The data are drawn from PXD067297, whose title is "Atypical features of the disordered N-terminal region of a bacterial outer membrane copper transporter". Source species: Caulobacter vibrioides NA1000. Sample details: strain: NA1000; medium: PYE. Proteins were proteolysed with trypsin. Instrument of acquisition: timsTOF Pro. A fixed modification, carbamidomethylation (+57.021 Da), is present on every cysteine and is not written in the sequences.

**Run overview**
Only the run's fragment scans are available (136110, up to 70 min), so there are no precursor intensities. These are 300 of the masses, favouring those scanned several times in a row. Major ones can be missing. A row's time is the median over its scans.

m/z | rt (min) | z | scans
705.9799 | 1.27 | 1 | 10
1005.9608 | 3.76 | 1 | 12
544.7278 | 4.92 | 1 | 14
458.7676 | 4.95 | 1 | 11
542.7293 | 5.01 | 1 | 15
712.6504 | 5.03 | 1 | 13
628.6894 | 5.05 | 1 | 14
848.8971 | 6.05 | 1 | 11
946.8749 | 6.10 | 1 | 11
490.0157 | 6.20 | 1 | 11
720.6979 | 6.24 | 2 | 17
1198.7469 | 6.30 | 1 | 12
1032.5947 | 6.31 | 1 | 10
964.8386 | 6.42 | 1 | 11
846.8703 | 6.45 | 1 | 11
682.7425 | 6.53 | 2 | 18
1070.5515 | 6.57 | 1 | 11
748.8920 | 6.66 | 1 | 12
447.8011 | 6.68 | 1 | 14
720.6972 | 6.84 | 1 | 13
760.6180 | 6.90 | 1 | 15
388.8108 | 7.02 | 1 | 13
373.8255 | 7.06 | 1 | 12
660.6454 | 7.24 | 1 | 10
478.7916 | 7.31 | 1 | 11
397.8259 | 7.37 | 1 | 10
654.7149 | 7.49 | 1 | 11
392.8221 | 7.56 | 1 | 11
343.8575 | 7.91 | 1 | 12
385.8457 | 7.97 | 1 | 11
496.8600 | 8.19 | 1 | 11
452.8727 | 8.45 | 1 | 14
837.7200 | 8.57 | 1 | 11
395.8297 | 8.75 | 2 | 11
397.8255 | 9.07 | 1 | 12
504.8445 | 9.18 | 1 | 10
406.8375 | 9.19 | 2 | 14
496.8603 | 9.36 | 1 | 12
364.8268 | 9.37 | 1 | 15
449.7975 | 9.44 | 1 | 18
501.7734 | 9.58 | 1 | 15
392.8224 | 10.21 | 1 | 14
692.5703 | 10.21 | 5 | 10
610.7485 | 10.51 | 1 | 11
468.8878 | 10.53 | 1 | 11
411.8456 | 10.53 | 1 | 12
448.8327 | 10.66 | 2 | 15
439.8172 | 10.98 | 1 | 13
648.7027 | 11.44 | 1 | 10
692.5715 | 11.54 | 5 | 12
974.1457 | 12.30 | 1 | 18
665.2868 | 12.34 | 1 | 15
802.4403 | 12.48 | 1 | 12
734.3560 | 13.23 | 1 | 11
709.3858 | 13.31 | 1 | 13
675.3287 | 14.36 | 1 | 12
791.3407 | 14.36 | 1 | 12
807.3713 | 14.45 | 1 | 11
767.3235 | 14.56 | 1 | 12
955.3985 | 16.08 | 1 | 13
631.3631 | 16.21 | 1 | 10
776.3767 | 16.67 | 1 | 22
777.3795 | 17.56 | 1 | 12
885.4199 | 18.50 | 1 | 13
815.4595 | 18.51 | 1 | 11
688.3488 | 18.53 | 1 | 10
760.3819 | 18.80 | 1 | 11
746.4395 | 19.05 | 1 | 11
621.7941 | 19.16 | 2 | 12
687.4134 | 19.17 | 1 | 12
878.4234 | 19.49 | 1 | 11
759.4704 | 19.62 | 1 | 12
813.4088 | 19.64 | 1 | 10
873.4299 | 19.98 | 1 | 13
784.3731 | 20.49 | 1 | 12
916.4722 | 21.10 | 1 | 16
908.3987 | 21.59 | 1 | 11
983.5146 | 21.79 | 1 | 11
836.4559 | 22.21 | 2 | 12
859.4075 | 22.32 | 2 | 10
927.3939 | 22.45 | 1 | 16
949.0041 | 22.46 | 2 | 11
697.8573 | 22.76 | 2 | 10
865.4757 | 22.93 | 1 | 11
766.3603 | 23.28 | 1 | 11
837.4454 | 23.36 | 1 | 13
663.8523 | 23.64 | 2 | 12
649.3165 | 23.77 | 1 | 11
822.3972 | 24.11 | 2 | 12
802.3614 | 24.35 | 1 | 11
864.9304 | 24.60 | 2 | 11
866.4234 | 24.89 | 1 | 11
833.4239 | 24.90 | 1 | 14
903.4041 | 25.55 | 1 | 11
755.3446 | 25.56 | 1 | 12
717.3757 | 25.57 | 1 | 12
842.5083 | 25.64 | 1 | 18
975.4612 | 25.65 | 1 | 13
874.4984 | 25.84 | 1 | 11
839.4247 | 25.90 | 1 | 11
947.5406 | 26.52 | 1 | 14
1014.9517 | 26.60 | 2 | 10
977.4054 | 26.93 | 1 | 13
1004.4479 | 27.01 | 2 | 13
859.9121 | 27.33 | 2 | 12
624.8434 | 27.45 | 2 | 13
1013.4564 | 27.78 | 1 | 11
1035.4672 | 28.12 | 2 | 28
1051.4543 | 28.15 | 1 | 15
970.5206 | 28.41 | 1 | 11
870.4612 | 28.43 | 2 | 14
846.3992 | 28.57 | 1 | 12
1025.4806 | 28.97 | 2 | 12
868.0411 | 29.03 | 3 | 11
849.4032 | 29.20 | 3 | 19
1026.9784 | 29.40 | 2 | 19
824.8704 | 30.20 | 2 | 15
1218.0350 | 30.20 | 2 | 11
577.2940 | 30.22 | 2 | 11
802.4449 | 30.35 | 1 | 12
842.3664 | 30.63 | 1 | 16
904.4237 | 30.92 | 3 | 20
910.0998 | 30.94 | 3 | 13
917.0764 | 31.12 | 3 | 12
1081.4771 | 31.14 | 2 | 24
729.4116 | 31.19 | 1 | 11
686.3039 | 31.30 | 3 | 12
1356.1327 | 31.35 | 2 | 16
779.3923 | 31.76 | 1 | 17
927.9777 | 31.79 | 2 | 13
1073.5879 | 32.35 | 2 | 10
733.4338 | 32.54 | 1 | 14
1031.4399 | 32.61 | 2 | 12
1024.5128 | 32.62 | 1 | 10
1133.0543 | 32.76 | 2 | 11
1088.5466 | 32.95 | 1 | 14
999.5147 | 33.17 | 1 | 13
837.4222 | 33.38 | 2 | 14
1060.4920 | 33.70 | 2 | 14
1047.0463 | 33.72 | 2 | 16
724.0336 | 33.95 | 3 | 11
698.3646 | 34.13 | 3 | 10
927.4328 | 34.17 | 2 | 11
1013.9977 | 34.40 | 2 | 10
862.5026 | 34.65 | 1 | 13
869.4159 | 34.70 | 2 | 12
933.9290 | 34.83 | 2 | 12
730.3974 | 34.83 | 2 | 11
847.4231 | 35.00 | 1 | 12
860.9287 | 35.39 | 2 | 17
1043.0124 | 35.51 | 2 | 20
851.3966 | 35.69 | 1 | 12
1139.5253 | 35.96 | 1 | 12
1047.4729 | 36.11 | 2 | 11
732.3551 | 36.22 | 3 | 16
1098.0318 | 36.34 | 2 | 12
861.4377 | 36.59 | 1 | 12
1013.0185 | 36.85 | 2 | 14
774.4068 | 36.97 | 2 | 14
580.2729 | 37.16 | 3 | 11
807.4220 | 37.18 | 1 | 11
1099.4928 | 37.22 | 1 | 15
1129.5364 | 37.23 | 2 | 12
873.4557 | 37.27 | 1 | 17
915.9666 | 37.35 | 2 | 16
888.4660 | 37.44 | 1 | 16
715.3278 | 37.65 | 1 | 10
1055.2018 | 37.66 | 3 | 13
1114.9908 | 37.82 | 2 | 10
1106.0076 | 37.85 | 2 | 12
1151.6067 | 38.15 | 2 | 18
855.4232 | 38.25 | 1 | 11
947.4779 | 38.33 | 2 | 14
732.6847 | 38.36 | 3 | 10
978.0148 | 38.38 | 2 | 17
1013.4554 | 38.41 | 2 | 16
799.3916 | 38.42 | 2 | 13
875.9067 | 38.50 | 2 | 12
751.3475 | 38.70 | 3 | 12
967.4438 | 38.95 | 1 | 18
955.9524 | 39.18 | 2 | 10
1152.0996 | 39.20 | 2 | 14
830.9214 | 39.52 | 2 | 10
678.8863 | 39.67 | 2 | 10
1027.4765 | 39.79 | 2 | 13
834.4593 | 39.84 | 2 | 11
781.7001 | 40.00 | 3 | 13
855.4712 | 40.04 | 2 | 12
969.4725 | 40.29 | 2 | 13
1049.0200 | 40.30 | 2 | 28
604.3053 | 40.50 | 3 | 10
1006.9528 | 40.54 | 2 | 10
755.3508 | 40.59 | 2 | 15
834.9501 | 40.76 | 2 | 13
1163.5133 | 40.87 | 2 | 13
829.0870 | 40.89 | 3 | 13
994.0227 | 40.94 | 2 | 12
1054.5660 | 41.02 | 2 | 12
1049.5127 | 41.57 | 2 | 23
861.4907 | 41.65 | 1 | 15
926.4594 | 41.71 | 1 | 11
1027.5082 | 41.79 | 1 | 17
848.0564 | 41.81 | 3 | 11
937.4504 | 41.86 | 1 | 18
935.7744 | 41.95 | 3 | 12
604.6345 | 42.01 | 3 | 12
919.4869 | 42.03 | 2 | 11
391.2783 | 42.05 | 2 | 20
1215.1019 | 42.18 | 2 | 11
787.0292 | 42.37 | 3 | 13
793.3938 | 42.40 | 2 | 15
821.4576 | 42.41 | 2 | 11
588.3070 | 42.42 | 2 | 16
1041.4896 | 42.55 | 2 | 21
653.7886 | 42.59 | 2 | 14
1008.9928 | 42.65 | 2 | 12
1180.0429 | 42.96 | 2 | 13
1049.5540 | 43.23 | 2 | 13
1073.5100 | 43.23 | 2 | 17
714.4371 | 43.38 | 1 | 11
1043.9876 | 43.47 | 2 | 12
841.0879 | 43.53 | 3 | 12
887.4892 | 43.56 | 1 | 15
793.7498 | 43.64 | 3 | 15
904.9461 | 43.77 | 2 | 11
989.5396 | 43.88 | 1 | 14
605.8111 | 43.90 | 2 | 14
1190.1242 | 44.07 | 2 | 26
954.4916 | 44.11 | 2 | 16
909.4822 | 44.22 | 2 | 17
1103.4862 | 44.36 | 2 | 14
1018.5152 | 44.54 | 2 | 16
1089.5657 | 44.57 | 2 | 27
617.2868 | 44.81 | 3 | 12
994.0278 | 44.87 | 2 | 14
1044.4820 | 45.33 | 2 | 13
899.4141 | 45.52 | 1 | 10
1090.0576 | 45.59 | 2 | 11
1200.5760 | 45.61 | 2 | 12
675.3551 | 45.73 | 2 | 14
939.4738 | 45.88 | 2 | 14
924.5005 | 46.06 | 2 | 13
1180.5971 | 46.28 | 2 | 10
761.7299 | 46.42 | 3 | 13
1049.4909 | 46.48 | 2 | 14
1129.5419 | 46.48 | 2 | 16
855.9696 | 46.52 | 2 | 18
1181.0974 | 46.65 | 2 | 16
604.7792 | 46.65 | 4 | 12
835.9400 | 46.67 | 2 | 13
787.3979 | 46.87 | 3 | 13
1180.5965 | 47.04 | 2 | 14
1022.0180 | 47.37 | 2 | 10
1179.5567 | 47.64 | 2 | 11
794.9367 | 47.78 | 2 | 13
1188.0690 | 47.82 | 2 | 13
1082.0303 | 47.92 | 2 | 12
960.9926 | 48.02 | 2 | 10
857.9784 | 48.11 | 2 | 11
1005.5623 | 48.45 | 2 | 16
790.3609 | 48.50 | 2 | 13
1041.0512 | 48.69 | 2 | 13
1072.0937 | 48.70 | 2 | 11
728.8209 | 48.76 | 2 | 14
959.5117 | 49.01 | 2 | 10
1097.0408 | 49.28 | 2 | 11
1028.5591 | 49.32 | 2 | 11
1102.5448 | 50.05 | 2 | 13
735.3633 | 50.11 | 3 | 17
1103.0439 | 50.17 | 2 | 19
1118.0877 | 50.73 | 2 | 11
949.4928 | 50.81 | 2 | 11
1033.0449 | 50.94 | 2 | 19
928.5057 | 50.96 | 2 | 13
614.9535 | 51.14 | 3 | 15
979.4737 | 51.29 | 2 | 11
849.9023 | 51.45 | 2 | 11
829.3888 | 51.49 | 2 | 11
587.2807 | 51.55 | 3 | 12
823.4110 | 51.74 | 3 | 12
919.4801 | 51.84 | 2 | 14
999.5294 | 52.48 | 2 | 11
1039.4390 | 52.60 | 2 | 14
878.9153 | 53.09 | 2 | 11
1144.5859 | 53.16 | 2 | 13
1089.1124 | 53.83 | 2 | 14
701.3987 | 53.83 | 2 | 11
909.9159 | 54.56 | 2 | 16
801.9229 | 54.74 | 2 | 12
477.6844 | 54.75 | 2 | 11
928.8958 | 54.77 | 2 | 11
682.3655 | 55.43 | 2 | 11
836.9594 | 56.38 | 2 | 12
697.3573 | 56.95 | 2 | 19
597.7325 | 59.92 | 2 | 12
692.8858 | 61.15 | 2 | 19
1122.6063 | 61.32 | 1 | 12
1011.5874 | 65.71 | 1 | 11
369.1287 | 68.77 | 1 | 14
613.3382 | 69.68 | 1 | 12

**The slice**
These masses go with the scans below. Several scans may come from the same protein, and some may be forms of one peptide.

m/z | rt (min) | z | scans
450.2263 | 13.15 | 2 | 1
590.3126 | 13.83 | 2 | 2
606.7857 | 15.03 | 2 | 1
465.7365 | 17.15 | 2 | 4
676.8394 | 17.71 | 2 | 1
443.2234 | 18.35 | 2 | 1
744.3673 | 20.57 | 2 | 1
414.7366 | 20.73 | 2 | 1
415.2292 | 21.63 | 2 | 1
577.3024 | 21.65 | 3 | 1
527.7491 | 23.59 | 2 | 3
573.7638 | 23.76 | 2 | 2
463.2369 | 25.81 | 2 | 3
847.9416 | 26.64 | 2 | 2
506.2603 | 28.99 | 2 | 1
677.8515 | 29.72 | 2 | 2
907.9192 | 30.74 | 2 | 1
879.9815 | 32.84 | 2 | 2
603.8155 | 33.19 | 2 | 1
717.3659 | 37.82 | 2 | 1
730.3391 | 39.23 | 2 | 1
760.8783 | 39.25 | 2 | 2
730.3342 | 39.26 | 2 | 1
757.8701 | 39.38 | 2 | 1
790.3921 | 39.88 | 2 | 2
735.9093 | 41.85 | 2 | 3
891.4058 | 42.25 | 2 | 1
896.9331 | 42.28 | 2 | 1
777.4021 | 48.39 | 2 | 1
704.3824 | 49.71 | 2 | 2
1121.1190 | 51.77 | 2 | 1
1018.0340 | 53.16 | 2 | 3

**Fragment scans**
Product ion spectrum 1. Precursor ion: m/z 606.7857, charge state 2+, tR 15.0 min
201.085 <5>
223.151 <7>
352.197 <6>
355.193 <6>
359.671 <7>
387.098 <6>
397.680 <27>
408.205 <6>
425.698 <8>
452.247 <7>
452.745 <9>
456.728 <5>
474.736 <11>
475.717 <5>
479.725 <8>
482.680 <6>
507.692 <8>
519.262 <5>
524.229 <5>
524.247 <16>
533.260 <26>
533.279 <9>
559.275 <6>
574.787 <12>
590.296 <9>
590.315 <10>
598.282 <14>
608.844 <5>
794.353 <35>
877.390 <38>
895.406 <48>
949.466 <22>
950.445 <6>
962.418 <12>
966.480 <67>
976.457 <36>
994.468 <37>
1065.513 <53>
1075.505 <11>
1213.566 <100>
Matched peaks: 962.418 is y9, 1075.505 is y10 +L, 352.197 is b3 +HLT, 590.296 is b5 +TH, 794.353 is b7 +GM(ox), 397.680 is b7²⁺, 895.406 is b8 +T, 994.468 is b9 +V, 1065.513 is b10 +A, 533.260 is b10²⁺, 201.085 is y2-H2O, 877.390 is b8-H2O, 976.457 is b9-H2O, 524.247 is b10-H2O²⁺, 223.151 is a2, 966.480 is a9, 574.787 is precursor-CH4SO²⁺, 598.282 is precursor-NH3²⁺
Peptide call: HLTTHGM(ox)TVAE, 98%
Protein: ROS/MUCR transcriptional regulator MucR1 (mucR1, A0A0H3C569)

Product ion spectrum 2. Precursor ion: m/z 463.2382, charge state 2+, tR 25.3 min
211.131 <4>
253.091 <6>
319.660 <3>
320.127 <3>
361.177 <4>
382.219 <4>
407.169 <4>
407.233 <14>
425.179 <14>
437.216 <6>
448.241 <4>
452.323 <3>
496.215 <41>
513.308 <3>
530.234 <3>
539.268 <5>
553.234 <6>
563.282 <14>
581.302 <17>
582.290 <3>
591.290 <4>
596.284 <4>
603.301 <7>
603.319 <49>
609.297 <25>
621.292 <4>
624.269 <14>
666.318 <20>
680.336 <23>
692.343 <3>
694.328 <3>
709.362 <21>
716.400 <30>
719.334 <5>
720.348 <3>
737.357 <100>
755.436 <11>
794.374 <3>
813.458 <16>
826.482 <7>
Matched peaks: 425.179 is b4, 496.215 is b5 +A, 609.297 is b6 +L, 680.336 is b7 +A, 737.357 is b8 +G, 407.169 is b4-H2O, 591.290 is b6-H2O, 581.302 is a6, 709.362 is a8, 253.091 is HD internal, 437.216 is HDAL internal
Peptide call: ATHDALAGIG, 98%
Protein: ROS/MUCR transcriptional regulator MucR1 (mucR1, A0A0H3C569)

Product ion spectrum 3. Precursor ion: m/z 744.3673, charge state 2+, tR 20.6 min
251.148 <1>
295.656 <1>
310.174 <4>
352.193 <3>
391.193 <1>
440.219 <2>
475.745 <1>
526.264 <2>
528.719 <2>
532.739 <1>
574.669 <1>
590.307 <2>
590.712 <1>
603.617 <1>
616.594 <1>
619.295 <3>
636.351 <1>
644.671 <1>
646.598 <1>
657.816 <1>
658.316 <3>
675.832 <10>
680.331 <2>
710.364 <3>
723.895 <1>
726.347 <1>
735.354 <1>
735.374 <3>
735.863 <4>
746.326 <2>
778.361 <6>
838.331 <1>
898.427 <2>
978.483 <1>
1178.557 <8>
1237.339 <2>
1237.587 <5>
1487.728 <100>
Against scan 1, the neutral mass is about 275.16 Da heavier. Recurring here: that scan's b3 and b5. Moved by the same mass: scan 1's y9 to 1237.587 (y11 here).
Matched peaks: 310.174 is y2 +YK, 710.364 is y6, 898.427 is y8 +GM, 1237.587 is y11 +TTH, 619.295 is y11²⁺, 675.832 is y12²⁺ +L, 251.148 is b2 +HL, 352.193 is b3 +T, 590.307 is b5 +TH, 778.361 is b7 +GM, 440.219 is b8²⁺ +T, 978.483 is b9 +V, 1178.557 is b11 +AE, 735.374 is precursor-H2O²⁺, 735.863 is precursor-NH3²⁺, 1487.728 is precursor
Peptide call: HLTTHGMTVAEYK, 99%
Protein: ROS/MUCR transcriptional regulator MucR1 (mucR1, A0A0H3C569)

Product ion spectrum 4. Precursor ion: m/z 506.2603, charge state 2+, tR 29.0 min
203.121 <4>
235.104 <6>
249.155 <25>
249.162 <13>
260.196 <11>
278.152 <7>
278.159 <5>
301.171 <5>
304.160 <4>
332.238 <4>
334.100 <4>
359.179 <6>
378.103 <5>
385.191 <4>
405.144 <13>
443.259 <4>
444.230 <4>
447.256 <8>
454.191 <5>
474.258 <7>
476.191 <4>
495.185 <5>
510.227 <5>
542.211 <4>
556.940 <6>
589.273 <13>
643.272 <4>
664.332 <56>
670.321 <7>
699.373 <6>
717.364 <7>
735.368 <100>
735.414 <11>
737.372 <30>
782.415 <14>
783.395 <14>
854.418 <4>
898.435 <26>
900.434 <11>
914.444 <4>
Matched peaks: 260.196 is y2 +LK, 664.332 is y6, 735.368 is y7 +A, 898.435 is y8 +Y, 717.364 is y7-H2O, 359.179 is y7-H2O²⁺, 249.162 is a2, 405.144 is ASMD internal
Peptide call: LYASMDALK, 95%
Protein: ABM family monooxygenase (CCNA_02216, A0A0H3CA45)

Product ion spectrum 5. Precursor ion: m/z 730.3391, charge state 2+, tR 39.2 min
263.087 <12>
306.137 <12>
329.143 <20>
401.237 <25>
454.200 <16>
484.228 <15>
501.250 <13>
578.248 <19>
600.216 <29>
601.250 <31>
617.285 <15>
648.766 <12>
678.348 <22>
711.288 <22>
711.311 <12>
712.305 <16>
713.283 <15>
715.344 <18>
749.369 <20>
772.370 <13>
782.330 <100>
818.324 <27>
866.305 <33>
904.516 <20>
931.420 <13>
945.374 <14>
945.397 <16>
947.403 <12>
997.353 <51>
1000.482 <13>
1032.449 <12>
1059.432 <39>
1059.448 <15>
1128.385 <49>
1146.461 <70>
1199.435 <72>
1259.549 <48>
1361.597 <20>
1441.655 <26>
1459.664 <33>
Matched peaks: 711.288 is y6, 782.330 is y7 +A, 945.397 is y8 +Y, 1059.432 is y9 +N, 1146.461 is y10 +S, 1259.549 is y11 +L, 401.237 is b4, 678.348 is b6 +NY, 1000.482 is b10, 1459.664 is precursor
Peptide call: VTLSNYAGGHMFY, 99%
Protein: Carboxypeptidase S1 (CCNA_03531, A0A0H3CDB9)

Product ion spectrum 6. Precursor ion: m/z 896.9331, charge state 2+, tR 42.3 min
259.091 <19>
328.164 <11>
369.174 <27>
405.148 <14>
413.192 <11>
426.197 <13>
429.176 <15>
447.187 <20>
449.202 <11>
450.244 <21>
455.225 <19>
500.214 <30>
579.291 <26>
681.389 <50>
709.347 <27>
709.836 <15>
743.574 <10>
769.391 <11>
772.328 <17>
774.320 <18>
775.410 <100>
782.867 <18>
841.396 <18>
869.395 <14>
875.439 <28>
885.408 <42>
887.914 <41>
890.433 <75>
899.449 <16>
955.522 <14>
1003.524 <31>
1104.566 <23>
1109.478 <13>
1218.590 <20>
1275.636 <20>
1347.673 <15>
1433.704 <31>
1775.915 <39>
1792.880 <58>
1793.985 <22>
Matched peaks: 450.244 is y3 +QFR, 579.291 is y4 +E, 775.410 is y6 +PV, 890.433 is y7 +D, 1003.524 is y8 +I, 1104.566 is y9 +T, 1218.590 is y10 +N, 1275.636 is y11 +G, 1433.704 is y13 +SA, 782.867 is y14²⁺ +M, 447.187 is b4, 429.176 is b4-H2O, 500.214 is b5-H2O, 772.328 is b8-H2O, 885.408 is b9-H2O, 887.914 is precursor-H2O²⁺
Peptide call: DIMSAGNTIDPVEQFR, 99%
Protein: Peptidyl-dipeptidase DCP (CCNA_03816, A0A0H3CG38)

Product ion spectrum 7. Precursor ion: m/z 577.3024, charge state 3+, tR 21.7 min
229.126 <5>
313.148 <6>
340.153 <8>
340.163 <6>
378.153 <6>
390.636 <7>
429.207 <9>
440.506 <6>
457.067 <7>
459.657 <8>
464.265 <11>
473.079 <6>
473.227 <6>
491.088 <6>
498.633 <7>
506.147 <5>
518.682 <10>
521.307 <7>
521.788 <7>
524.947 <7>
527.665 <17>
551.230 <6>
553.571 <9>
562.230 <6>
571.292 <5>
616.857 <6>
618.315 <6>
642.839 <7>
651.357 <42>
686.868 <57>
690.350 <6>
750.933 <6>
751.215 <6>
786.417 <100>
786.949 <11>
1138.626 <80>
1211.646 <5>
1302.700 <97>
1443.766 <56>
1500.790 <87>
Matched peaks: 618.315 is y6, 1138.626 is y11, 651.357 is y12²⁺ +Y, 686.868 is y13²⁺ +A, 1443.766 is y14 +A, 1500.790 is y15 +G, 786.417 is y16²⁺ +A, 429.207 is b6, 229.126 is y4-NH3²⁺, 642.839 is y12-NH3²⁺, 340.163 is b5-H2O, 571.292 is precursor-H2O³⁺
Peptide call: SAAGAAYPRPVASGEAVR, 90%
Protein: Molybdopterin molybdenumtransferase (CCNA_03315, A0A0H3CCZ0)

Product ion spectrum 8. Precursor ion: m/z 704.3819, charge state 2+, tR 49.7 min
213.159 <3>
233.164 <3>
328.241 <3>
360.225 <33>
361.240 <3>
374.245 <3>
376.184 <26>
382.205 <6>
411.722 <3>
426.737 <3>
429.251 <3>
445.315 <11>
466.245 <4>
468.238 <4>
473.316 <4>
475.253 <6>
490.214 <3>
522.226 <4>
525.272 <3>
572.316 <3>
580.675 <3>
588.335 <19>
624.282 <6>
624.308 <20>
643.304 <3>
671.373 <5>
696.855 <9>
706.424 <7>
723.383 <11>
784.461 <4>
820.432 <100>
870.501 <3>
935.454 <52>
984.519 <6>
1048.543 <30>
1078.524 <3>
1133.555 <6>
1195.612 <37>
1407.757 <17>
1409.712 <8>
Matched peaks: 466.245 is y4, 624.308 is y6 +GT, 723.383 is y7 +V, 820.432 is y8 +P, 935.454 is y9 +D, 468.238 is y9²⁺, 1048.543 is y10 +I, 1195.612 is y11 +F, 213.159 is b2 +LV, 360.225 is b3 +F, 473.316 is b4 +I, 588.335 is b5 +D, 784.461 is b7 +PV, 445.315 is a4, 1407.757 is precursor, 376.184 is FID internal, 475.253 is VFID internal
Peptide call: LVFIDPVGTGFSR, 99%
Protein: Carboxypeptidase S1 (CCNA_03531, A0A0H3CDB9)

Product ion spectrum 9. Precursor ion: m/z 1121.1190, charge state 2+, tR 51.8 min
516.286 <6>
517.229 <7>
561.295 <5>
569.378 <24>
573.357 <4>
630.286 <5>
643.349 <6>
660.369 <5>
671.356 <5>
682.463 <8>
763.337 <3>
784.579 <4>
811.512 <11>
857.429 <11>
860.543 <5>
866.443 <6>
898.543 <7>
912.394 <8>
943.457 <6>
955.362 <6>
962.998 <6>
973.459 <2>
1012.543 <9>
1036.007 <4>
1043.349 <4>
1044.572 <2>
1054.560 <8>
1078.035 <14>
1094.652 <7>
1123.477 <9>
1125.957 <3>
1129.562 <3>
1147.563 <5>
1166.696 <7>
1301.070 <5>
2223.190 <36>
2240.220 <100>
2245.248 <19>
Matched peaks: 569.378 is y5, 682.463 is y6 +L, 811.512 is y7 +E, 898.543 is y8 +S, 1094.652 is y10 +PV, 561.295 is b5, 660.369 is b6 +V, 1147.563 is b11, 643.349 is b6-NH3, 1129.562 is b11-H2O
Peptide call: IVANYVANNSTPVSELPALIR, 90%
Protein: ROS/MUCR transcriptional regulator MucR1 (mucR1, A0A0H3C569)

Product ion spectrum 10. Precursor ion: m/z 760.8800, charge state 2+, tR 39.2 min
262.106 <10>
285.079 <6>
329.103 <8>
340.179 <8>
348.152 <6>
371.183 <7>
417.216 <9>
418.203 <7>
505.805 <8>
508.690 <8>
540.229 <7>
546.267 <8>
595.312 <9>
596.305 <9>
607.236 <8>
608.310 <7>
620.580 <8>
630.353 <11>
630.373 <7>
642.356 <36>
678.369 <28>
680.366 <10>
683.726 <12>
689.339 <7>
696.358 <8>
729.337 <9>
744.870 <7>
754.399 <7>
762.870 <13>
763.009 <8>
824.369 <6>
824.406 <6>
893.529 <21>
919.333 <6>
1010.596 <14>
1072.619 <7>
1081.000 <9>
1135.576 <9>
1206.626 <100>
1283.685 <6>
Matched peaks: 680.366 is y5, 1206.626 is y10, 595.312 is y10-NH3²⁺, 824.369 is b8-NH3
Peptide call: ANEPGCLVYQLTR, 60%
Protein: ABM family monooxygenase (CCNA_02216, A0A0H3CA45), if the peptide is right

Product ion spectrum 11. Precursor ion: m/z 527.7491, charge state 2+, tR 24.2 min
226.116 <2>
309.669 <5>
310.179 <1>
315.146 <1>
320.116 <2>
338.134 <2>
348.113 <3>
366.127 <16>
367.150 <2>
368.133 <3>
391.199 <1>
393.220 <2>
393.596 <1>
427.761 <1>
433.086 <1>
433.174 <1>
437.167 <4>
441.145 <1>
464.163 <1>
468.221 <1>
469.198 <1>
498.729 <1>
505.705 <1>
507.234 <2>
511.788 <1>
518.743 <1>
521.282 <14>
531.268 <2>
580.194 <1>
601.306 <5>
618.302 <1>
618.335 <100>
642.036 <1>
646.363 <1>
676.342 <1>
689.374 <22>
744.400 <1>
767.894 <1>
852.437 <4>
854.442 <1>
Matched peaks: 393.220 is y3 +AFR, 521.282 is y5 +GA, 618.335 is y6 +P, 309.669 is y6²⁺, 689.374 is y7 +A, 852.437 is y8 +Y, 366.127 is b3 +SDY, 437.167 is b4 +A, 601.306 is y6-NH3, 348.113 is b3-H2O, 338.134 is a3, 518.743 is precursor-H2O²⁺, 226.116 is APG internal
Peptide call: SDYAPGAAFR, 99%
Protein: Molybdopterin molybdenumtransferase (CCNA_03315, A0A0H3CCZ0)

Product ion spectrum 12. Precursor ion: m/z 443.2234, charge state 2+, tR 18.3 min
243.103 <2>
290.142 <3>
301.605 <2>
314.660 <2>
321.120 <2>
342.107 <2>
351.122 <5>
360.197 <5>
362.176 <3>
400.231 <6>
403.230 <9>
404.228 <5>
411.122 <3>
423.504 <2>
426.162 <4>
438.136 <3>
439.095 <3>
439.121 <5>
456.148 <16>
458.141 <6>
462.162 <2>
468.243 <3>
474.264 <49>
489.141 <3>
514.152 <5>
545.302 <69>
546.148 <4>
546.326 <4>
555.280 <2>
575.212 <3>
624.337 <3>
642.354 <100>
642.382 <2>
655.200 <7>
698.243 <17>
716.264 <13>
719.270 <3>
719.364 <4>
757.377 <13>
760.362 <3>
Matched peaks: 290.142 is y2 +DR, 403.230 is y3 +L, 474.264 is y4 +A, 545.302 is y5 +A, 642.354 is y6 +P, 757.377 is y7 +D, 624.337 is y6-H2O, 468.243 is PAALD internal
Peptide call: GADPAALDR, 99%
Protein: Carboxypeptidase S1 (CCNA_03531, A0A0H3CDB9)

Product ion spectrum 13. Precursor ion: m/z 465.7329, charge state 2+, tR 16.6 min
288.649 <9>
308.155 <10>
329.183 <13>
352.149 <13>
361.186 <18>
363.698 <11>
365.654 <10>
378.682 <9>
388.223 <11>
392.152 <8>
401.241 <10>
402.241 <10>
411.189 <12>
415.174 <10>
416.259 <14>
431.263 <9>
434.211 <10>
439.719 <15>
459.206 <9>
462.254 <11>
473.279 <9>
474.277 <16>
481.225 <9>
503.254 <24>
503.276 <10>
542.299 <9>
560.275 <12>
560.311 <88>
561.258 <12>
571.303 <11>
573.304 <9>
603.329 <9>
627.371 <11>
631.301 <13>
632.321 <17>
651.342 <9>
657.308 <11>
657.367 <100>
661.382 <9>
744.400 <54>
Matched peaks: 402.241 is y3 +NLR, 473.279 is y4 +A, 560.311 is y5 +S, 657.367 is y6 +P, 329.183 is y6²⁺, 744.400 is y7 +S, 542.299 is y5-H2O, 363.698 is y7-H2O²⁺
Peptide call: ADSPSANLR, 99%
Protein: Molybdopterin molybdenumtransferase (CCNA_03315, A0A0H3CCZ0)

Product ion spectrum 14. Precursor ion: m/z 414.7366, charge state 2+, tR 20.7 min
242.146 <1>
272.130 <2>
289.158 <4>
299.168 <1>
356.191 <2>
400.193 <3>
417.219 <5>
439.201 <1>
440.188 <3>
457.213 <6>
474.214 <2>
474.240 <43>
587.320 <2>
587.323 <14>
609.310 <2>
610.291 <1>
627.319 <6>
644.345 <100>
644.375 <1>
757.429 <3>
Matched peaks: 289.158 is y3 +GGR, 417.219 is y4 +Q, 474.240 is y5 +G, 587.323 is y6 +L, 644.345 is y7 +G, 757.429 is y8 +L, 242.146 is b3 +ALG, 400.193 is y4-NH3, 457.213 is y5-NH3, 627.319 is y7-NH3, 299.168 is LGQ internal, 356.191 is GLGQ internal
Peptide call: ALGLGQGGR, 99%
Protein: ROS/MUCR transcriptional regulator MucR1 (mucR1, A0A0H3C569)

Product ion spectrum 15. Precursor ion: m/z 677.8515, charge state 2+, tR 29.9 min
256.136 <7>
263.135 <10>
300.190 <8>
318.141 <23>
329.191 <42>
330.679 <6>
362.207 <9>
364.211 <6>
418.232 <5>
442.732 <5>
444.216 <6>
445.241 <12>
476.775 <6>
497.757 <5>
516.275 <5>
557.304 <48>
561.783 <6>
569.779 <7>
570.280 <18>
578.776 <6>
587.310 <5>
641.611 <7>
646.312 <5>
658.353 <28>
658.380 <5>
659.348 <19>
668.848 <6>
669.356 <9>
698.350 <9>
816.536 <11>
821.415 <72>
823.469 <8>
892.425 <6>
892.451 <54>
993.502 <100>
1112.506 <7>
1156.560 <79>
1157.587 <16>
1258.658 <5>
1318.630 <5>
Matched peaks: 329.191 is y3 +GPR, 444.216 is y4 +D, 557.304 is y5 +L, 658.353 is y6 +T, 821.415 is y7 +Y, 892.451 is y8 +A, 993.502 is y9 +T, 1156.560 is y10 +Y, 578.776 is y10²⁺, 362.207 is b3 +VVY, 569.779 is y10-H2O²⁺, 570.280 is y10-NH3²⁺, 445.241 is b4-H2O, 516.275 is b5-H2O, 668.848 is precursor-H2O²⁺, 669.356 is precursor-H2O²⁺ iso1
Peptide call: VVYTAYTLDGPR, 99%
Protein: Carboxypeptidase S1 (CCNA_03531, A0A0H3CDB9)

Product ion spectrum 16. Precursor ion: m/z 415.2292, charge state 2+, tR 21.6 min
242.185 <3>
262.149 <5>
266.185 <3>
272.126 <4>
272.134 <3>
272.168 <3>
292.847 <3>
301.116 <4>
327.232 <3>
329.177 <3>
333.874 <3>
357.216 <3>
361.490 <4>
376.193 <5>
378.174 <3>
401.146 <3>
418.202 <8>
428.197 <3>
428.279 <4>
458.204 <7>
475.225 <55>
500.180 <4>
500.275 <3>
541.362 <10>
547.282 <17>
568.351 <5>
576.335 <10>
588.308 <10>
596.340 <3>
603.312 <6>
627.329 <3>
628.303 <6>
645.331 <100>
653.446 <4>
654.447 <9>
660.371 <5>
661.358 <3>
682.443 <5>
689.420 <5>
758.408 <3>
Against scan 14, this peptide measures about 0.99 Da heavier. Shifted by that mass: that scan's y4 to 418.202, y5 to 475.225, y6 to 588.308, y7 to 645.331, y8 to 758.408.
Matched peaks: 418.202 is y4, 475.225 is y5 +G, 588.308 is y6 +L, 645.331 is y7 +G, 758.408 is y8 +L, 272.134 is y3-NH3, 628.303 is y7-NH3, 301.116 is GQ(deam)GG internal
Peptide call: ALGLGQ(deam)GGR, 95%
Protein: ROS/MUCR transcriptional regulator MucR1 (mucR1, A0A0H3C569)

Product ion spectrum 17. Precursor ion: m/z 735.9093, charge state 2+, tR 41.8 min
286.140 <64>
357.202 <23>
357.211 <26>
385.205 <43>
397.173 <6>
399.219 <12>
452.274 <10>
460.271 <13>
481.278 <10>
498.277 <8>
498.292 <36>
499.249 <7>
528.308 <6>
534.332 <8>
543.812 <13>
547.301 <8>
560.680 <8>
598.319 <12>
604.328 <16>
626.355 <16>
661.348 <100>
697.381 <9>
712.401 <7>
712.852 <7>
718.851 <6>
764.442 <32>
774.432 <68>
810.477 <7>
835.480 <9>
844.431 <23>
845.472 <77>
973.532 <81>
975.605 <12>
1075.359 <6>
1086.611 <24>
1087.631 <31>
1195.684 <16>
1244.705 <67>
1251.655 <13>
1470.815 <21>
Matched peaks: 460.271 is y4, 547.301 is y5 +S, 604.328 is y6 +G, 661.348 is y7 +G, 774.432 is y8 +L, 845.472 is y9 +A, 973.532 is y10 +Q, 1086.611 is y11 +I, 543.812 is y11²⁺, 286.140 is b3 +VAD, 385.205 is b4 +V, 498.292 is b5 +I, 626.355 is b6 +Q, 697.381 is b7 +A, 810.477 is b8 +L, 357.211 is a4, 1470.815 is precursor
Peptide call: VADVIQALGGSEALK, 99%
Protein: GT1 family glyscosyl transferase (CCNA_01055, A0A0H3C5D1)

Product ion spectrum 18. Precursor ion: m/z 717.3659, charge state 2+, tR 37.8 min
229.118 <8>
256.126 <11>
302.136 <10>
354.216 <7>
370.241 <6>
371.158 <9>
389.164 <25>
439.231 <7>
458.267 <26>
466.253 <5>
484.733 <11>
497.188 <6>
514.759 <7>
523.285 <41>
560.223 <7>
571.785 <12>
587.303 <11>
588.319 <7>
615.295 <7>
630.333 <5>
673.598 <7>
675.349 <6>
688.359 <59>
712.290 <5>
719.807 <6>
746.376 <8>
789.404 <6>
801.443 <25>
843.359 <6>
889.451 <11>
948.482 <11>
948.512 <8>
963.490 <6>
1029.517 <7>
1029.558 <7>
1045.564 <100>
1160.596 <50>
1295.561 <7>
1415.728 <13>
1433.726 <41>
Matched peaks: 458.267 is y4, 688.359 is y6 +TE, 801.443 is y7 +L, 948.512 is y8 +F, 1045.564 is y9 +P, 523.285 is y9²⁺, 1160.596 is y10 +D, 630.333 is y11²⁺ +V, 389.164 is b4, 746.376 is b7 +PFL, 354.216 is y3-NH3, 256.126 is b3-H2O, 371.158 is b4-H2O, 1433.726 is precursor, 302.136 is SVD internal
Peptide call: SSVDPFLTESPVR, 99%
Protein: Peptidyl-dipeptidase DCP (CCNA_03816, A0A0H3CG38)

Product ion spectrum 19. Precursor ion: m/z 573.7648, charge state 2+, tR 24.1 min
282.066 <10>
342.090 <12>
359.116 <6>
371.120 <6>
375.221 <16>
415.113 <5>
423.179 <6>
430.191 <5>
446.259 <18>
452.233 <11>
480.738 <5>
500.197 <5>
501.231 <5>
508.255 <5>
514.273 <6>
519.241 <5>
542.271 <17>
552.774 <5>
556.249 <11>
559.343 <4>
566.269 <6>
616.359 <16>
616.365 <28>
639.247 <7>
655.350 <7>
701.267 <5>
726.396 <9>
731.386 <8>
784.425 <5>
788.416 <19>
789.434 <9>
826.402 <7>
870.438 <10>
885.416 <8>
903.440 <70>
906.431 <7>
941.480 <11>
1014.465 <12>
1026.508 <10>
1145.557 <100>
Matched peaks: 375.221 is y3 +DLK, 446.259 is y4 +A, 559.343 is y5 +I, 616.365 is y6 +G, 731.386 is y7 +D, 788.416 is y8 +G, 903.440 is y9 +D, 452.233 is y9²⁺, 359.116 is b3 +DQD, 701.267 is b7, 885.416 is y9-H2O, 1014.465 is y10-NH3, 342.090 is b3-NH3
Peptide call: DQDGDGIADLK, 99%
Protein: L-sorbosone dehydrogenase (CCNA_00817, A0A0H3C4N5)

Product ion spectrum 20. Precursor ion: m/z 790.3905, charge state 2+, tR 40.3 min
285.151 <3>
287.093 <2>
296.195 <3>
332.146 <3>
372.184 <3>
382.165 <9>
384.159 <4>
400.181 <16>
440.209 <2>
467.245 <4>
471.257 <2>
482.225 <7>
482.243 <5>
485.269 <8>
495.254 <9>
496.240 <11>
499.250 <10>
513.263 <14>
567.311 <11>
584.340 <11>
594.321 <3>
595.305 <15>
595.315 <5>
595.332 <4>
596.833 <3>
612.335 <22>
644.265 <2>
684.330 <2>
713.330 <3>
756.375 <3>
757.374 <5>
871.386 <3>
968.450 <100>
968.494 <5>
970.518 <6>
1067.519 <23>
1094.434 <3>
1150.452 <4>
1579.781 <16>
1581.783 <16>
Matched peaks: 756.375 is y6, 871.386 is y7 +D, 968.450 is y8 +P, 1067.519 is y9 +V, 285.151 is b3 +LGN, 400.181 is b4 +D, 513.263 is b5 +L, 612.335 is b6 +V, 382.165 is b4-H2O, 495.254 is b5-H2O, 496.240 is b5-NH3, 594.321 is b6-H2O, 595.305 is b6-NH3, 372.184 is a4, 485.269 is a5, 584.340 is a6, 1579.781 is precursor
Peptide call: LGNDLVPDYMTSVR, 90%
Protein: L-sorbosone dehydrogenase (CCNA_00817, A0A0H3C4N5)

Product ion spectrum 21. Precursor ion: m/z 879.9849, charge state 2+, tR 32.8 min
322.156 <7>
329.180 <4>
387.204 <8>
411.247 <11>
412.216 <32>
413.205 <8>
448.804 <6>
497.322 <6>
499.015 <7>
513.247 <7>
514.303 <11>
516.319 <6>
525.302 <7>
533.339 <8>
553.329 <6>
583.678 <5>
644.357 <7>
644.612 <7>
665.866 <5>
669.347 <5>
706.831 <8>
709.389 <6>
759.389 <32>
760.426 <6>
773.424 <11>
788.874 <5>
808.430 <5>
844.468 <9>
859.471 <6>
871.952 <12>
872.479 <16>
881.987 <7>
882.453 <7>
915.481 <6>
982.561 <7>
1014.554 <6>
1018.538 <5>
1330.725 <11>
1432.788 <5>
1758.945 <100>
Matched peaks: 514.303 is y4, 759.389 is y6 +MN, 915.481 is y8 +GV, 1014.554 is y9 +V, 329.180 is b3 +SQL, 644.357 is b6 +TLT, 844.468 is b8 +TV, 412.216 is b4-H2O, 413.205 is b4-NH3, 525.302 is b5-H2O, 982.561 is b10-H2O, 1758.945 is precursor, 387.204 is VGVM internal
Peptide call: SQLTLTTVGVMNPNKR, 45% or SQLTITTVGVMNPNKR, 45%
Mass alone cannot separate the I and L versions.
Protein: GT1 family glyscosyl transferase (CCNA_01055, A0A0H3C5D1)

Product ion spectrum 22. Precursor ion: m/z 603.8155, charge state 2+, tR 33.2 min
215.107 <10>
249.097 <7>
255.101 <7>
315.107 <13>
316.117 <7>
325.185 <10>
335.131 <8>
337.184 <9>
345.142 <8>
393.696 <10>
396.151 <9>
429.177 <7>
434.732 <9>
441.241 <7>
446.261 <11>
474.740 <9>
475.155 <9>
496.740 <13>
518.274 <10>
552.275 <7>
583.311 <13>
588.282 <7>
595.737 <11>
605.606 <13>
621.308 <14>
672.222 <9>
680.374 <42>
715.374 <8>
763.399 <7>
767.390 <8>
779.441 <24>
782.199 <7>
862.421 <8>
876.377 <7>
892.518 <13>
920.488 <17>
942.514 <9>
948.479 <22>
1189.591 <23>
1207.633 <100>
Matched peaks: 680.374 is y5, 779.441 is y6 +V, 892.518 is y7 +L, 315.107 is b3 +PGC, 518.274 is y8-NH3²⁺
Peptide call: PGCLVYQLTR, 70%
Protein: ABM family monooxygenase (CCNA_02216, A0A0H3CA45), if the peptide is right

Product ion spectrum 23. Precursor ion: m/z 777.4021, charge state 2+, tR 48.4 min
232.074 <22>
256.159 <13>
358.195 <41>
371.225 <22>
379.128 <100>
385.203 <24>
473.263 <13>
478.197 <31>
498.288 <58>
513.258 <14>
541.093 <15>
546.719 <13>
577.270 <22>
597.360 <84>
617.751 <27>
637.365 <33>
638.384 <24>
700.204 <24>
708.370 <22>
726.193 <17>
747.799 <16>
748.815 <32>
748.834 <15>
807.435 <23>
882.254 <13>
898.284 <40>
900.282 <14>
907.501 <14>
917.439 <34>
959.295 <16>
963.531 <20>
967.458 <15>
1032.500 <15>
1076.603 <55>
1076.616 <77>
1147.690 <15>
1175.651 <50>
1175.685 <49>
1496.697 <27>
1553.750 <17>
Matched peaks: 379.128 is y3 +CAE, 478.197 is y4 +V, 917.439 is y9, 637.365 is b7, 963.531 is b11, 1076.616 is b12 +L, 1175.685 is b13 +V, 1147.690 is a13
Peptide call: VVGLPGNPASALVCAE, 85%
Protein: Molybdopterin molybdenumtransferase (CCNA_03315, A0A0H3CCZ0)

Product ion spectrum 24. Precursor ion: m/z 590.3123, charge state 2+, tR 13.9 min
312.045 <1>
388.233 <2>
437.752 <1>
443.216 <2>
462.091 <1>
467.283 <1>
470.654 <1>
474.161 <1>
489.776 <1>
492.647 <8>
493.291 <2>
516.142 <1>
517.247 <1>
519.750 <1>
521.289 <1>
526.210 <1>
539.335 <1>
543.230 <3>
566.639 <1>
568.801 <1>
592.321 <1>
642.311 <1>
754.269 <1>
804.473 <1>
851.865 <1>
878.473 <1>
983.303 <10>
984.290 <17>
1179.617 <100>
Matched peaks: 642.311 is y7, 467.283 is b4, 437.752 is b9²⁺, 521.289 is b5-NH3, 1179.617 is precursor
Peptide call: RRPGAPPAATGE, 85%
Protein: Molybdopterin molybdenumtransferase (CCNA_03315, A0A0H3CCZ0)

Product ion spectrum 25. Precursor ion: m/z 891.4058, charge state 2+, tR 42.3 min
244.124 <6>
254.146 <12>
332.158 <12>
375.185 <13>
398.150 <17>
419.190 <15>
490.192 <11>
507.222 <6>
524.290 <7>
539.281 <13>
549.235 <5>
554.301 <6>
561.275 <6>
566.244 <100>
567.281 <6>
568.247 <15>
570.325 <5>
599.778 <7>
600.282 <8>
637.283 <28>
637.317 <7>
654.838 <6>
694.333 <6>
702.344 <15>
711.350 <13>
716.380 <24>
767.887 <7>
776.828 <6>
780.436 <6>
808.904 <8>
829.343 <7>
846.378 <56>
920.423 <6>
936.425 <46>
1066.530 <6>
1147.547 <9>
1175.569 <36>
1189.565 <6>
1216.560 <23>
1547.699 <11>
Matched peaks: 398.150 is y3 +YSE, 566.244 is y5 +PA, 637.283 is y6 +A, 936.425 is y9 +PTT, 846.378 is b7, 1216.560 is b11, 1547.699 is b14 +PAY, 829.343 is b7-NH3, 332.158 is PAY internal, 419.190 is PAYS internal, 490.192 is PNDY internal, 539.281 is PTTAPA internal
Peptide call: WGLPNDYPTTAPAYSE, 90%
Protein: ROS/MUCR transcriptional regulator MucR1 (mucR1, A0A0H3C569)

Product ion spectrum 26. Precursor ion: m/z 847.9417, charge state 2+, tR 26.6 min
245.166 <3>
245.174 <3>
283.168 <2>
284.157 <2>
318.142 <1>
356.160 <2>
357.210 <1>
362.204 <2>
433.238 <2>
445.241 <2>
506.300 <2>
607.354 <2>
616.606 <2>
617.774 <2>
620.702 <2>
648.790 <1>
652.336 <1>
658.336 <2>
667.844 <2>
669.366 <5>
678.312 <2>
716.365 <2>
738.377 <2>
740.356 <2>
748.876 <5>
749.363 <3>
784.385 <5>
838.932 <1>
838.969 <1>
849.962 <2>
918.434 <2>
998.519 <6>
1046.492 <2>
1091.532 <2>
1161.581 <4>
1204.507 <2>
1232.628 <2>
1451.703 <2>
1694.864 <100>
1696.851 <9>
Compared with scan 15, the neutral mass is about 340.18 Da heavier. Recurring here: scan 15's b3. Shifted by that mass: that scan's y3 to 669.366 (y6 here), y4 to 784.385 (y7 here), y6 to 998.519 (y9 here), y7 to 1161.581 (y10 here), y8 to 1232.628 (y11 here).
Matched peaks: 669.366 is y6, 784.385 is y7 +D, 998.519 is y9 +TL, 1161.581 is y10 +Y, 1232.628 is y11 +A, 748.876 is y13²⁺ +YT, 362.204 is b3 +VVY, 1451.703 is b13, 652.336 is y6-NH3, 658.336 is y12-H2O²⁺, 740.356 is y13-NH3²⁺, 445.241 is b4-H2O, 838.932 is precursor-H2O²⁺, 1694.864 is precursor
Peptide call: VVYTAYTLDGPRDPK, 99%
Protein: Carboxypeptidase S1 (CCNA_03531, A0A0H3CDB9)

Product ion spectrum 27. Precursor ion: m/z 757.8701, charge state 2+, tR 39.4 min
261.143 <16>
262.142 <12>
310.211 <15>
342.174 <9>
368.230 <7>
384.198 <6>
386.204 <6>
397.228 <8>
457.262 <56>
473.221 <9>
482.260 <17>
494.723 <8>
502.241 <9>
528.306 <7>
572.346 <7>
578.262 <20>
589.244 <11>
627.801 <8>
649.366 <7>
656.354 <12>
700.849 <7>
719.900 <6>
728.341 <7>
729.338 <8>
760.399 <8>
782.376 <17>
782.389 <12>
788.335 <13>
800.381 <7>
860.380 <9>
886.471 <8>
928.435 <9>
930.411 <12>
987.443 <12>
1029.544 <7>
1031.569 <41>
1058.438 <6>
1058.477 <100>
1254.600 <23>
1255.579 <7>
Matched peaks: 261.143 is y2 +IE, 457.262 is y4 +PV, 528.306 is y5 +A, 656.354 is y7 +AG, 342.174 is b5, 473.221 is b6 +M, 728.341 is b9 +GPT, 930.411 is b11 +MA, 987.443 is b12 +G, 1058.477 is b13 +A, 1254.600 is b15 +PV, 310.211 is PVI internal
Peptide call: AAGAAMGPTMAGAPVIE, 99%
Protein: ABM family monooxygenase (CCNA_02216, A0A0H3CA45)

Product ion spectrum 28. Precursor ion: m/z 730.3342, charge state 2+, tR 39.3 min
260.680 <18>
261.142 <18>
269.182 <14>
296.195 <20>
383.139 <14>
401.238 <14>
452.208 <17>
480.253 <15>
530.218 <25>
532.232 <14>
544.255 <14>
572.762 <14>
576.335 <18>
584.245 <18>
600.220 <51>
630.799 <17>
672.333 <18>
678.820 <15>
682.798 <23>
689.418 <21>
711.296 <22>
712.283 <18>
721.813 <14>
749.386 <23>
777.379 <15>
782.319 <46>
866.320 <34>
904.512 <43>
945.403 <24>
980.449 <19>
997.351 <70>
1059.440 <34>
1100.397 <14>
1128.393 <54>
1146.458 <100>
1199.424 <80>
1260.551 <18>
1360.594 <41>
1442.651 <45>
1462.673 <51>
The same precursor as scan 5 and at about the same time. The peaks in common include scan 5's b4, y6, y7, y8, y9 and y10.
Matched peaks: 711.296 is y6, 782.319 is y7 +A, 945.403 is y8 +Y, 1059.440 is y9 +N, 530.218 is y9²⁺, 1146.458 is y10 +S, 1360.594 is y12 +TL, 401.238 is b4, 749.386 is b7 +NYA, 296.195 is b3-H2O, 630.799 is b12-H2O²⁺, 721.813 is precursor-NH3²⁺
Peptide call: VTLSNYAGGHMFY, 99%
Protein: Carboxypeptidase S1 (CCNA_03531, A0A0H3CDB9)

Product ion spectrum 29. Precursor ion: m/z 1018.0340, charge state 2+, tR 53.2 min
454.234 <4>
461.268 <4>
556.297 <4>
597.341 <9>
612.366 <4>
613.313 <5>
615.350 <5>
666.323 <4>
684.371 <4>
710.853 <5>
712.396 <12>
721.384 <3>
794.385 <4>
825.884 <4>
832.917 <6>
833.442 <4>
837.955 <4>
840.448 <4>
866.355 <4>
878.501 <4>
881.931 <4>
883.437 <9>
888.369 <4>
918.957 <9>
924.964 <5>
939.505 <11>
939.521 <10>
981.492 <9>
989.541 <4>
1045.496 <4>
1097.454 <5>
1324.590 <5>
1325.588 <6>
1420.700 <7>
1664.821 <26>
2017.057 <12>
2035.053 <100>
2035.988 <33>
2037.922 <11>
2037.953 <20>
Matched peaks: 878.501 is y8, 1420.700 is y13, 710.853 is y13²⁺, 1664.821 is y15 +PF, 832.917 is y15²⁺, 883.437 is y16²⁺ +T, 918.957 is y17²⁺ +A, 615.350 is b6, 712.396 is b7 +P, 597.341 is b6-H2O
Peptide call: VVATPFPDQDSSLVSVFAR, 90%
Protein: Molybdopterin molybdenumtransferase (CCNA_03315, A0A0H3CCZ0)

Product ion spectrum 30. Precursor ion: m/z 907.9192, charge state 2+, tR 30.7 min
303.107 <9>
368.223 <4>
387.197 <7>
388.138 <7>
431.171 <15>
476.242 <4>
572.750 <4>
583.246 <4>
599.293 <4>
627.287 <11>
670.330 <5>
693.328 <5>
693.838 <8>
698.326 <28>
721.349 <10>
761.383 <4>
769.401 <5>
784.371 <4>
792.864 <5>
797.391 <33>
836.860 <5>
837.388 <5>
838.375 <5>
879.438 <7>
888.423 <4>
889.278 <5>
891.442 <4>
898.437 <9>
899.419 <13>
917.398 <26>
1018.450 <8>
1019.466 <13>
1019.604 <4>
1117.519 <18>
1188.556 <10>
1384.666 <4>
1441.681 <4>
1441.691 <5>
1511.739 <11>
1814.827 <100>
Matched peaks: 387.197 is y3 +PDR, 917.398 is y7, 1018.450 is y8 +T, 1117.519 is y9 +V, 1188.556 is y10 +A, 1384.666 is y12 +PV, 1441.691 is y13 +G, 721.349 is y13²⁺, 303.107 is b3 +AAC, 431.171 is b5 +AG, 627.287 is b7 +PV, 698.326 is b8 +A, 797.391 is b9 +V, 898.437 is b10 +T, 599.293 is a7, 670.330 is a8, 769.401 is a9, 899.419 is precursor-NH3²⁺, 1814.827 is precursor
Peptide call: AACAGPVAVTPLCCPDR, 99%
Protein: GT1 family glyscosyl transferase (CCNA_01055, A0A0H3C5D1)

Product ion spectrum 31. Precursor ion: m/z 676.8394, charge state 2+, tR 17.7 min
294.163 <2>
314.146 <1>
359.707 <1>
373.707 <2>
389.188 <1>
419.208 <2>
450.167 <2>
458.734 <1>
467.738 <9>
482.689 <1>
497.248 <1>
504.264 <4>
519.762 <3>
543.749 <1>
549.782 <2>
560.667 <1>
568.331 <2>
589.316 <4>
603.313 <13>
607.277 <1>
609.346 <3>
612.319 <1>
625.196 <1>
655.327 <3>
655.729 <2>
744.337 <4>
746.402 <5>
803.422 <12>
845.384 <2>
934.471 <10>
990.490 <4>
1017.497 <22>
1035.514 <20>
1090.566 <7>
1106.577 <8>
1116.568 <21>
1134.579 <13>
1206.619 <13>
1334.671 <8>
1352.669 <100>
Compared with scan 1, the neutral mass is about 140.11 Da heavier. Shifted by that mass, divided by the ion's charge: that scan's b7 to 934.471 (b8 here), b7²⁺ to 467.738 (b8²⁺ here), b8 to 1035.514 (b9 here), b9 to 1134.579 (b10 here), b10²⁺ to 603.313 (b11²⁺ here).
Matched peaks: 419.208 is y4, 607.277 is y6 +GM, 744.337 is y7 +H, 845.384 is y8 +T, 294.163 is b2 +RH, 609.346 is b5 +LTT, 746.402 is b6 +H, 373.707 is b6²⁺, 803.422 is b7 +G, 934.471 is b8 +M, 467.738 is b8²⁺, 1035.514 is b9 +T, 1134.579 is b10 +V, 603.313 is b11²⁺ +A, 458.734 is b8-H2O²⁺, 1017.497 is b9-H2O, 1116.568 is b10-H2O, 1352.669 is precursor, 389.188 is GMTV internal
Peptide call: RHLTTHGMTVAE, 99%
Protein: ROS/MUCR transcriptional regulator MucR1 (mucR1, A0A0H3C569)

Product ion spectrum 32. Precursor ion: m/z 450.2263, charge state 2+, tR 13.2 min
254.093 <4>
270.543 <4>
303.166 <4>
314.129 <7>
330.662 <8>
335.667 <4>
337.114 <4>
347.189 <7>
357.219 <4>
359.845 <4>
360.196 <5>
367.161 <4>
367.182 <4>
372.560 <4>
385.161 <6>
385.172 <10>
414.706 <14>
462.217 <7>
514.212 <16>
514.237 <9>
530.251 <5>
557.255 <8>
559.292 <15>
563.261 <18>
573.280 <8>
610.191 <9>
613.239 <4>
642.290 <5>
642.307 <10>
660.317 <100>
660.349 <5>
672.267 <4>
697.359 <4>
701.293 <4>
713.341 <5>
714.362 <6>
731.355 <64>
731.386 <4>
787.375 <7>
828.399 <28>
Matched peaks: 347.189 is y3 +AEK, 462.217 is y4 +D, 563.261 is y5 +T, 660.317 is y6 +P, 330.662 is y6²⁺, 731.355 is y7 +A, 828.399 is y8 +P, 414.706 is y8²⁺, 642.307 is y6-H2O, 713.341 is y7-H2O, 385.172 is APTD internal, 514.212 is PTDAE internal
Peptide call: APAPTDAEK, 99%
Protein: Cytochrome c (CCNA_01268, A0A0H3C7Q4)

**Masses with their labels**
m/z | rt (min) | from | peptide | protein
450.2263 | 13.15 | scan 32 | APAPTDAEK | Cytochrome c (A0A0H3C7Q4)
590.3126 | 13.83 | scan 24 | RRPGAPPAATGE | Molybdopterin molybdenumtransferase (A0A0H3CCZ0)
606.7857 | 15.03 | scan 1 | HLTTHGM(ox)TVAE | mucR1
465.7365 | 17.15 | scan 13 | ADSPSANLR | Molybdopterin molybdenumtransferase (A0A0H3CCZ0)
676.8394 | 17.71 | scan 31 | RHLTTHGMTVAE | mucR1
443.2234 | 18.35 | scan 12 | GADPAALDR | Carboxypeptidase S1 (A0A0H3CDB9)
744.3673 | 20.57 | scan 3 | HLTTHGMTVAEYK | mucR1
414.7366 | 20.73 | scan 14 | ALGLGQGGR | mucR1
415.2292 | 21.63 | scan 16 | ALGLGQ(deam)GGR | mucR1
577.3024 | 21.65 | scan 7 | SAAGAAYPRPVASGEAVR | Molybdopterin molybdenumtransferase (A0A0H3CCZ0)
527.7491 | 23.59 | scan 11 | SDYAPGAAFR | Molybdopterin molybdenumtransferase (A0A0H3CCZ0)
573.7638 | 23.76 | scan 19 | DQDGDGIADLK | L-sorbosone dehydrogenase (A0A0H3C4N5)
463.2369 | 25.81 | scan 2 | ATHDALAGIG | mucR1
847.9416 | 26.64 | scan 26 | VVYTAYTLDGPRDPK | Carboxypeptidase S1 (A0A0H3CDB9)
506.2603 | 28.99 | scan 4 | LYASMDALK | ABM family monooxygenase (A0A0H3CA45)
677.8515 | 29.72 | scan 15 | VVYTAYTLDGPR | Carboxypeptidase S1 (A0A0H3CDB9)
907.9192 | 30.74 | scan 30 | AACAGPVAVTPLCCPDR | GT1 family glyscosyl transferase (A0A0H3C5D1)
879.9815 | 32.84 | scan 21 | SQLTLTTVGVMNPNKR (I or L uncertain) | GT1 family glyscosyl transferase (A0A0H3C5D1)
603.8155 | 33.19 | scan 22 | PGCLVYQLTR (uncertain) | ABM family monooxygenase (A0A0H3CA45), if the peptide is right
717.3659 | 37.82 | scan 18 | SSVDPFLTESPVR | Peptidyl-dipeptidase DCP (A0A0H3CG38)
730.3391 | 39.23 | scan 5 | VTLSNYAGGHMFY | Carboxypeptidase S1 (A0A0H3CDB9)
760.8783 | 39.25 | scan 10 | ANEPGCLVYQLTR (uncertain) | ABM family monooxygenase (A0A0H3CA45), if the peptide is right
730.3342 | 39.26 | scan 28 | VTLSNYAGGHMFY | Carboxypeptidase S1 (A0A0H3CDB9)
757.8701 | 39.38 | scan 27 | AAGAAMGPTMAGAPVIE | ABM family monooxygenase (A0A0H3CA45)
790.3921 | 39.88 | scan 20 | LGNDLVPDYMTSVR | L-sorbosone dehydrogenase (A0A0H3C4N5)
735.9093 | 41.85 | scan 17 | VADVIQALGGSEALK | GT1 family glyscosyl transferase (A0A0H3C5D1)
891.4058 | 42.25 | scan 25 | WGLPNDYPTTAPAYSE | mucR1
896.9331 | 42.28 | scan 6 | DIMSAGNTIDPVEQFR | Peptidyl-dipeptidase DCP (A0A0H3CG38)
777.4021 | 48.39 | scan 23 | VVGLPGNPASALVCAE | Molybdopterin molybdenumtransferase (A0A0H3CCZ0)
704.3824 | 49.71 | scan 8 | LVFIDPVGTGFSR | Carboxypeptidase S1 (A0A0H3CDB9)
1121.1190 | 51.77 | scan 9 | IVANYVANNSTPVSELPALIR | mucR1
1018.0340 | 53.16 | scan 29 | VVATPFPDQDSSLVSVFAR | Molybdopterin molybdenumtransferase (A0A0H3CCZ0)

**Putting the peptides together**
- Scans 1, 2, 3, 9, 14, 16, 25 and 31: 7 peptides of ROS/MUCR transcriptional regulator MucR1 (mucR1, A0A0H3C569). These scans cover residues 14-44, 85-98, 101-116 and 124-132 of its 142 residues.
- Scans 4 and 27: 2 peptides of ABM family monooxygenase (CCNA_02216, A0A0H3CA45). These scans cover residues 56-64 and 74-90 of its 96 residues. Scans 10 and 22 may belong here too.
- Scans 5, 8, 12, 15, 26 and 28: 5 peptides of Carboxypeptidase S1 (CCNA_03531, A0A0H3CDB9). These scans cover residues 89-103, 158-170, 303-311 and 472-484 of its 504 residues.
- Scans 6 and 18: 2 peptides of Peptidyl-dipeptidase DCP (CCNA_03816, A0A0H3CG38). These scans cover residues 248-260 and 669-684 of its 708 residues.
- Scans 7, 11, 13, 23, 24 and 29: 6 peptides of Molybdopterin molybdenumtransferase (CCNA_03315, A0A0H3CCZ0). These scans cover residues 2-10, 69-78, 83-100, 297-312, 362-380 and 387-398 of its 408 residues.
- Scans 17, 21 and 30: 3 peptides of GT1 family glyscosyl transferase (CCNA_01055, A0A0H3C5D1). These scans cover residues 183-199 and 210-240 of its 434 residues.
- Scans 19 and 20: 2 peptides of L-sorbosone dehydrogenase (CCNA_00817, A0A0H3C4N5). These scans cover residues 138-148 and 286-299 of its 442 residues.